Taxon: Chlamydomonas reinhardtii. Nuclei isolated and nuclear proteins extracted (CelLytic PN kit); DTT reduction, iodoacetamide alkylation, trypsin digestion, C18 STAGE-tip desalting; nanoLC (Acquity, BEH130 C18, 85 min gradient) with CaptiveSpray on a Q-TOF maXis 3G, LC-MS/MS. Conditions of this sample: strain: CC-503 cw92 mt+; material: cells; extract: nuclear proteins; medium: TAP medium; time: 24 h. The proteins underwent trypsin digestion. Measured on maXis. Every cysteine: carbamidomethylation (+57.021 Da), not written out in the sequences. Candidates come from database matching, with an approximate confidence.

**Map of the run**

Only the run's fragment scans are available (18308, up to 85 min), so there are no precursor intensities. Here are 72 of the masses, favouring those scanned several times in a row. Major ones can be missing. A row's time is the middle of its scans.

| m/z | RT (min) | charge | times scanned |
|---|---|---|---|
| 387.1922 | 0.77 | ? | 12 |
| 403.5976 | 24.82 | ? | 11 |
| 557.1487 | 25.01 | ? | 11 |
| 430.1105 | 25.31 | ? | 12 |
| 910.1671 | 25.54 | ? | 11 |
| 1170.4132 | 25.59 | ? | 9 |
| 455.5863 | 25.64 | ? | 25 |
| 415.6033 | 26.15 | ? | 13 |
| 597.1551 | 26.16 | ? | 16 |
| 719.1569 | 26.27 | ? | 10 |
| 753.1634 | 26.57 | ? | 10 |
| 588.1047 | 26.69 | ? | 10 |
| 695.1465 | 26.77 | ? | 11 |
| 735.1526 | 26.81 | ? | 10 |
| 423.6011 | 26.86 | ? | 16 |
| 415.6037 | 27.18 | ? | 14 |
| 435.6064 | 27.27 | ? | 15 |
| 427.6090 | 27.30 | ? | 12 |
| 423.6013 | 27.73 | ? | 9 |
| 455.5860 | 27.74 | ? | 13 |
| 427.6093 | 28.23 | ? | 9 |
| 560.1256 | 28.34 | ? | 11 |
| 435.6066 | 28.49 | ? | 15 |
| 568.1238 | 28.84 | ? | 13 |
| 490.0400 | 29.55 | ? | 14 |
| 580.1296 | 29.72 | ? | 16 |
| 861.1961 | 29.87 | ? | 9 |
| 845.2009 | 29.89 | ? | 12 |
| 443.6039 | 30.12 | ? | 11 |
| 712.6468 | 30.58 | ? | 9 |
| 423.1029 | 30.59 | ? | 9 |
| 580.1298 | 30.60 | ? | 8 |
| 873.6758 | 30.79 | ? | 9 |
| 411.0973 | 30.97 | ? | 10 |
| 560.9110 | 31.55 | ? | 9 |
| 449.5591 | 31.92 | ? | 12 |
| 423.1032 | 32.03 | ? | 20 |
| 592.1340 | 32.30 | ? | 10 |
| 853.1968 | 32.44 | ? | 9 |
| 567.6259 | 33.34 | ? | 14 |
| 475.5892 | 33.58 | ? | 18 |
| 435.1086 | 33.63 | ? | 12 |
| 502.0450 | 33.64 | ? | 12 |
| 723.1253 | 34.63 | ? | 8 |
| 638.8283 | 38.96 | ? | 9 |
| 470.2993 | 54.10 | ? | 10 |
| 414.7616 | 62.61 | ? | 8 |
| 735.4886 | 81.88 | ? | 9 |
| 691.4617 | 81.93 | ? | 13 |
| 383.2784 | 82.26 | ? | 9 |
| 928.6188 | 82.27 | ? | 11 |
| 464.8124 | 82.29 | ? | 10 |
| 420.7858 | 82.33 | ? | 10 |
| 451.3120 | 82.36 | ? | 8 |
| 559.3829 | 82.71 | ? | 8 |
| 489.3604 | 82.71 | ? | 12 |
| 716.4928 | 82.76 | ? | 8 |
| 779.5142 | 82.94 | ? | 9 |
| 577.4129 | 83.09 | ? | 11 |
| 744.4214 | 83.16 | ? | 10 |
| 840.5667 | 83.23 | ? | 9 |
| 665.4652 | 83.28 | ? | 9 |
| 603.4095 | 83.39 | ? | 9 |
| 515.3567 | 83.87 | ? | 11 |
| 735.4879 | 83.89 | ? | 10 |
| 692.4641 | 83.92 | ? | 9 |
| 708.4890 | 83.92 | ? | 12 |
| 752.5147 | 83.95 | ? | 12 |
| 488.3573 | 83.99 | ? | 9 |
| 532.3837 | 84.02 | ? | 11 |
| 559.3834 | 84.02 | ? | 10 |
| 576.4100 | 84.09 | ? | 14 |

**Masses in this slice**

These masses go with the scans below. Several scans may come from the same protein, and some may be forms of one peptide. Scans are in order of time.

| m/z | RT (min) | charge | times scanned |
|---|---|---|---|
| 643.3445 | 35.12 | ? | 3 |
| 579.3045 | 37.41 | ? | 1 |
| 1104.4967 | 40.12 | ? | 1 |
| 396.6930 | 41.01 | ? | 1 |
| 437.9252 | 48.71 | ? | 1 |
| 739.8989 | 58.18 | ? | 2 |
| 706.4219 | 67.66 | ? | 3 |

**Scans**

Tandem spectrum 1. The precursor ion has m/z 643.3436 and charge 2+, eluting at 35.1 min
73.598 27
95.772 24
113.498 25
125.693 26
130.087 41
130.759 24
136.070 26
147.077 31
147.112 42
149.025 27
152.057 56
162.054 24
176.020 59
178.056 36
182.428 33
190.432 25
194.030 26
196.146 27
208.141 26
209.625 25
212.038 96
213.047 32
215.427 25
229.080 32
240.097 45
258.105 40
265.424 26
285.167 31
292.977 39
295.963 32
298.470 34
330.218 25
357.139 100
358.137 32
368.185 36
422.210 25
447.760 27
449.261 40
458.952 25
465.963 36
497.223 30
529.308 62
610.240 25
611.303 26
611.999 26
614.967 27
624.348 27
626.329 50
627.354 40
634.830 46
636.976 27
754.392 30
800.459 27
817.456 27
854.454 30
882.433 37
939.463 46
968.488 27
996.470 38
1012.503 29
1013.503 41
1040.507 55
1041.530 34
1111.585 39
Marked peaks:
  147.112 y1
  529.308 y9 2+
  229.080 b2
  357.139 b3
  626.329 b5
  882.433 b7
  939.463 b8
  1040.507 b9
  130.087 y1-NH3
  634.830 prec-NH3 2+
Best match: (ac)-GEQLRQQGTVK
Confidence: firm, 99%
Next best: nothing close
Source protein: Putative nucleic acid binding protein (Nab1, Q8GV23)

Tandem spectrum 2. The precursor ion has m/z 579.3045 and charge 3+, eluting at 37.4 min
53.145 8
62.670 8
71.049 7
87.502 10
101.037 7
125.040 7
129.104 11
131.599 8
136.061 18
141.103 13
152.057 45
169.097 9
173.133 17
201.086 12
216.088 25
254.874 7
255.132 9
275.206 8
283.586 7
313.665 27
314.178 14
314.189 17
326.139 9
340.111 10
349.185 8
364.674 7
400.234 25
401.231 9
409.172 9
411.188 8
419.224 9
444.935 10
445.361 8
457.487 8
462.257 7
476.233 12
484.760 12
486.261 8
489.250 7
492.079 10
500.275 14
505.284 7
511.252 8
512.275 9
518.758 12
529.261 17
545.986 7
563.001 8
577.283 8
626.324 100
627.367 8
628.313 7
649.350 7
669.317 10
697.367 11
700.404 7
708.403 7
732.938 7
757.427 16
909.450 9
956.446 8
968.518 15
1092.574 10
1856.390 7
Marked peaks:
  400.234 y4
  626.324 y6
  313.665 y6 2+
  697.367 y7
  349.185 y7 2+
  518.758 y12 2+
  500.275 b5
  700.404 b7
  757.427 b8
  968.518 b11
  484.760 b11 2+
  419.224 b9-NH3 2+
  1092.574 b13-H2O
Best match: SKAVNVTGPGGAAPEGAPR
Confidence: good, 90%
Next best: nothing close
Source protein: Putative nucleic acid binding protein (Nab1, Q8GV23)

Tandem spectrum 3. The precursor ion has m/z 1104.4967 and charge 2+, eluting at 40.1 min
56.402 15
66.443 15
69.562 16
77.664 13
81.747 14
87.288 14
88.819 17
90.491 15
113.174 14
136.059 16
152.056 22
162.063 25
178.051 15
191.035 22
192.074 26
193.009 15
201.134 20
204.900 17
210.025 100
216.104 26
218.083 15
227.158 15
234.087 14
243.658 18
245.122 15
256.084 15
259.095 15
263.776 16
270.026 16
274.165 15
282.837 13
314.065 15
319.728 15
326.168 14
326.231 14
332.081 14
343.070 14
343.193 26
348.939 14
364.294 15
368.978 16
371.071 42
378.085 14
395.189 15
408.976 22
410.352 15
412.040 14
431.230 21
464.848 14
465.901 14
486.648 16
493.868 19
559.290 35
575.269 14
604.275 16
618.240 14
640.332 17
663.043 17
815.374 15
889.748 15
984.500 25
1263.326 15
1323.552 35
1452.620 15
Marked peaks:
  431.230 y4
  559.290 y5
  1323.552 y12
  343.193 b4
Best match: SALAAANSAQGQGDEYDQAANR
Confidence: tentative, 60%
Next best: something unlisted (tentative, 40%)
Source protein: ATP synthase F1 complex delta/epsilon subunit N-terminal domain-containing protein (CHLRE_11g467707v5, A8J9X1), if the peptide is right

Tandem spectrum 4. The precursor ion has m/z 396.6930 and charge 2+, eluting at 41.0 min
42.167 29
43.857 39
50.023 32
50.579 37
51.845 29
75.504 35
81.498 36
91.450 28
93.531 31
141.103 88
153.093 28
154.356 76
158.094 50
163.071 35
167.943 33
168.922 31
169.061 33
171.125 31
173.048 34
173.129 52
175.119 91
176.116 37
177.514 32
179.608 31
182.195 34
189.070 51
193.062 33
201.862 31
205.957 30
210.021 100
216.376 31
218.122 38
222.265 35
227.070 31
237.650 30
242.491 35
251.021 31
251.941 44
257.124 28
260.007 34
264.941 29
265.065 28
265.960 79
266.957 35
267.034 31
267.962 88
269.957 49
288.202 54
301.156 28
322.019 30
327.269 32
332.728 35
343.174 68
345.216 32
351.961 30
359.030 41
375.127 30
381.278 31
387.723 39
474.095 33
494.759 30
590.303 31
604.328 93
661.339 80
Marked peaks:
  175.119 y1
  604.328 y5
  661.339 y6
  189.070 b2
  158.094 y1-NH3
  343.174 y3-NH3
Best match: MGMLNAR
Confidence: good, 85%
Next best: something unlisted (speculative, 15%)
Source protein: cGMP-dependent protein kinase (CL-PK2, Q9FXQ0)

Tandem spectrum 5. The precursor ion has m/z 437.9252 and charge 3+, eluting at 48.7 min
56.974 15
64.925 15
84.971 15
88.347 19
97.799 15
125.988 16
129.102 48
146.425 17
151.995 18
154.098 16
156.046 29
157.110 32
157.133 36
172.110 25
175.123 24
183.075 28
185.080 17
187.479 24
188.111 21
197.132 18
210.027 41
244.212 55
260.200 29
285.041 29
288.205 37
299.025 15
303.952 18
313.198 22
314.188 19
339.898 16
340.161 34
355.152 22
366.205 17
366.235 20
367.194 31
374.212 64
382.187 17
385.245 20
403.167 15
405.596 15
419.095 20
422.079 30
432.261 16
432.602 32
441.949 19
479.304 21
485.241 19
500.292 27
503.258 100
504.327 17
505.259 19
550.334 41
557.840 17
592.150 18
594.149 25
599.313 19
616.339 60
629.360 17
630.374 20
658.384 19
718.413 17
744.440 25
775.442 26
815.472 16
Marked peaks:
  374.212 y3
  503.258 y4
  616.339 y5
  744.440 y6
  815.472 y7
  500.292 y9 2+
  485.241 y4-H2O
  599.313 y5-NH3
  183.075 b2-NH3
  367.194 b4-NH3
  479.304 b5-H2O
  550.334 b6-H2O
  172.110 a2
  432.261 prec-NH3 3+
Best match: QALALAKLEAQR
Confidence: good, 85%
Next best: something unlisted (speculative, 15%)
Source protein: DEAD-box ATP-dependent RNA helicase 21 (CHLRE_13g592150v5, A0A2K3D159)

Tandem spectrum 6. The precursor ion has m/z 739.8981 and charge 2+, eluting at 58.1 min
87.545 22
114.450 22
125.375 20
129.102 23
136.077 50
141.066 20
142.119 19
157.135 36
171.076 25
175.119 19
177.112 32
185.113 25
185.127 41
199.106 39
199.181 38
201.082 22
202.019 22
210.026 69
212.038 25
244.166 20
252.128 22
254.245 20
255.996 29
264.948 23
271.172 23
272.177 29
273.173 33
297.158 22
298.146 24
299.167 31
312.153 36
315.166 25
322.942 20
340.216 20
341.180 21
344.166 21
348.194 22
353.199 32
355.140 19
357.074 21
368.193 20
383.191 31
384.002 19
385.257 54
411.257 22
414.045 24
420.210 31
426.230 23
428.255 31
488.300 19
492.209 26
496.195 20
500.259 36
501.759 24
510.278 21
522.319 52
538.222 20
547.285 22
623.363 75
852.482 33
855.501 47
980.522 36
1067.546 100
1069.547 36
Marked peaks:
  175.119 y1
  385.257 y3
  522.319 y4
  623.363 y5
  980.522 y8
  1067.546 y9
  185.127 b2
  299.167 b3
  157.135 a2
  271.172 a3
  297.158 int NLS-H2O
  315.166 int NLS
Best match: ALNLSELDTHLPR
Confidence: firm, 99%
Next best: nothing close
Source protein: UTP23 sensor motif region domain-containing protein (CHLRE_11g480800v5, A0A2K3D8Q4)

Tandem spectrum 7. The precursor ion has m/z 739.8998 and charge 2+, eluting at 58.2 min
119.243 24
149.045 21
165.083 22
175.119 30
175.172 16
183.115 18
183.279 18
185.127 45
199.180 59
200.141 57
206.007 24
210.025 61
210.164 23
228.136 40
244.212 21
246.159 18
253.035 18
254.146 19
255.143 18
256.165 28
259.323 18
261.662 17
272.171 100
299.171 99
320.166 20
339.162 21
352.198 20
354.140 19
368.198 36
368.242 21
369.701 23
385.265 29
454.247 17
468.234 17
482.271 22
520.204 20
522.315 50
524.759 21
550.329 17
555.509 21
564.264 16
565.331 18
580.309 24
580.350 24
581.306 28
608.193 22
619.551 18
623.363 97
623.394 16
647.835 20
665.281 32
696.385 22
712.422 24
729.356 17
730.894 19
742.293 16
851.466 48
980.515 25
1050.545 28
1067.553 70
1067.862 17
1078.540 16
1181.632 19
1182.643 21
The same precursor as scan 6 and at about the same time. Shared peaks include scan 6's b2, b3, y1, y4, y5, y8 and y9.
Marked peaks:
  175.119 y1
  272.171 y2
  522.315 y4
  623.363 y5
  369.701 y6 2+
  851.466 y7
  980.515 y8
  1067.553 y9
  647.835 y11 2+
  185.127 b2
  299.171 b3
  255.143 y2-NH3
  730.894 prec-H2O 2+
  352.198 int THL
  354.140 int DTH
Best match: ALNLSELDTHLPR
Confidence: firm, 99%
Next best: nothing close
Source protein: UTP23 sensor motif region domain-containing protein (CHLRE_11g480800v5, A0A2K3D8Q4)

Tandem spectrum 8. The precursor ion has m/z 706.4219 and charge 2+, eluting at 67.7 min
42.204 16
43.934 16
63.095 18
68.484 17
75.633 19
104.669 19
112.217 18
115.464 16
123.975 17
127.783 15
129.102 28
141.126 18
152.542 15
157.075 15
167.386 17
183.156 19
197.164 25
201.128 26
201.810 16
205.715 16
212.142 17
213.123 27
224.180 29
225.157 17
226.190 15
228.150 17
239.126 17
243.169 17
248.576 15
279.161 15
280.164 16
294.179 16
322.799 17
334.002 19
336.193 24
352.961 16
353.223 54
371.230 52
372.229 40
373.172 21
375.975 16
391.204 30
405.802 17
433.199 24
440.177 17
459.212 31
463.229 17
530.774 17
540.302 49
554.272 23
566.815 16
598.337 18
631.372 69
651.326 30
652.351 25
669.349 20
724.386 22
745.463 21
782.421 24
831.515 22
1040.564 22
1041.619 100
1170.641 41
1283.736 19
Marked peaks:
  631.372 y5
  1041.619 y9
  1170.641 y10
  1283.736 y11
  371.230 b3
  129.102 y1-H2O
  243.169 y2-NH3
  225.157 b2-NH3
  353.223 b3-H2O
  459.212 int SLEE
  540.302 int PLSLE
  669.349 int PLSLEE
Best match: KLEPLSLEELLK
Confidence: good, 90%
Next best: nothing close
Source protein: DEAD-box ATP-dependent RNA helicase 21 (CHLRE_13g592150v5, A0A2K3D159)

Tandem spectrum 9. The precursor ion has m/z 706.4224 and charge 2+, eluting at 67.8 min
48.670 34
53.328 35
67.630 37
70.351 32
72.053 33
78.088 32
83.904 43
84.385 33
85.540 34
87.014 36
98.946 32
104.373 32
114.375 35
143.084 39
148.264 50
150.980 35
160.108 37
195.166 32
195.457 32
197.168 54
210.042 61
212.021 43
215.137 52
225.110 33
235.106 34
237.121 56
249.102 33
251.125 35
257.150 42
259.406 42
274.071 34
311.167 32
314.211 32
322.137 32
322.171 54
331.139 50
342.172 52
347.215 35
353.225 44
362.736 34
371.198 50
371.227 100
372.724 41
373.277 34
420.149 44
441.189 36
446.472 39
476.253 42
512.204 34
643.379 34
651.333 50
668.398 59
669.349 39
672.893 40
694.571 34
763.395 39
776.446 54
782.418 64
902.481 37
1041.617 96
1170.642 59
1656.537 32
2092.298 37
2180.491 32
Same precursor as scan 8 and at about the same time. Shared peaks include scan 8's b3, y9 and y10.
Marked peaks:
  373.277 y3
  372.724 y6 2+
  1041.617 y9
  1170.642 y10
  371.227 b3
  668.398 b6
  353.225 b3-H2O
Best match: KLEPLSLEELLK
Confidence: good, 85%
Next best: something unlisted (speculative, 15%)
Source protein: DEAD-box ATP-dependent RNA helicase 21 (CHLRE_13g592150v5, A0A2K3D159)

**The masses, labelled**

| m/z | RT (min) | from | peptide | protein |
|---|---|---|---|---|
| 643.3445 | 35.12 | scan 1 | (ac)-GEQLRQQGTVK | Nab1 |
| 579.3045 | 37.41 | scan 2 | SKAVNVTGPGGAAPEGAPR | Nab1 |
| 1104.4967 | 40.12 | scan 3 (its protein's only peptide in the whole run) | SALAAANSAQGQGDEYDQAANR (uncertain) | ATP synthase F1 complex delta/epsilon subunit N-terminal domain-containing protein (A8J9X1), if the peptide is right (rests on one peptide) |
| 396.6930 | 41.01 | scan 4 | MGMLNAR | CL-PK2 |
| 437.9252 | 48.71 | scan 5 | QALALAKLEAQR | DEAD-box ATP-dependent RNA helicase 21 (A0A2K3D159) |
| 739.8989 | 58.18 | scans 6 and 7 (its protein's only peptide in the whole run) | ALNLSELDTHLPR | UTP23 sensor motif region domain-containing protein (A0A2K3D8Q4) (rests on one peptide) |
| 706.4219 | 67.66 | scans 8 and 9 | KLEPLSLEELLK | DEAD-box ATP-dependent RNA helicase 21 (A0A2K3D159) |

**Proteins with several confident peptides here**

- Scans 1 and 2: 2 peptides of Putative nucleic acid binding protein (Nab1, Q8GV23). These scans cover residues 2-12 and 65-83 of its 247 residues.
- Scans 5, 8 and 9: 2 peptides of DEAD-box ATP-dependent RNA helicase 21 (CHLRE_13g592150v5, A0A2K3D159). These scans cover residues 149-160 and 181-192 of its 907 residues.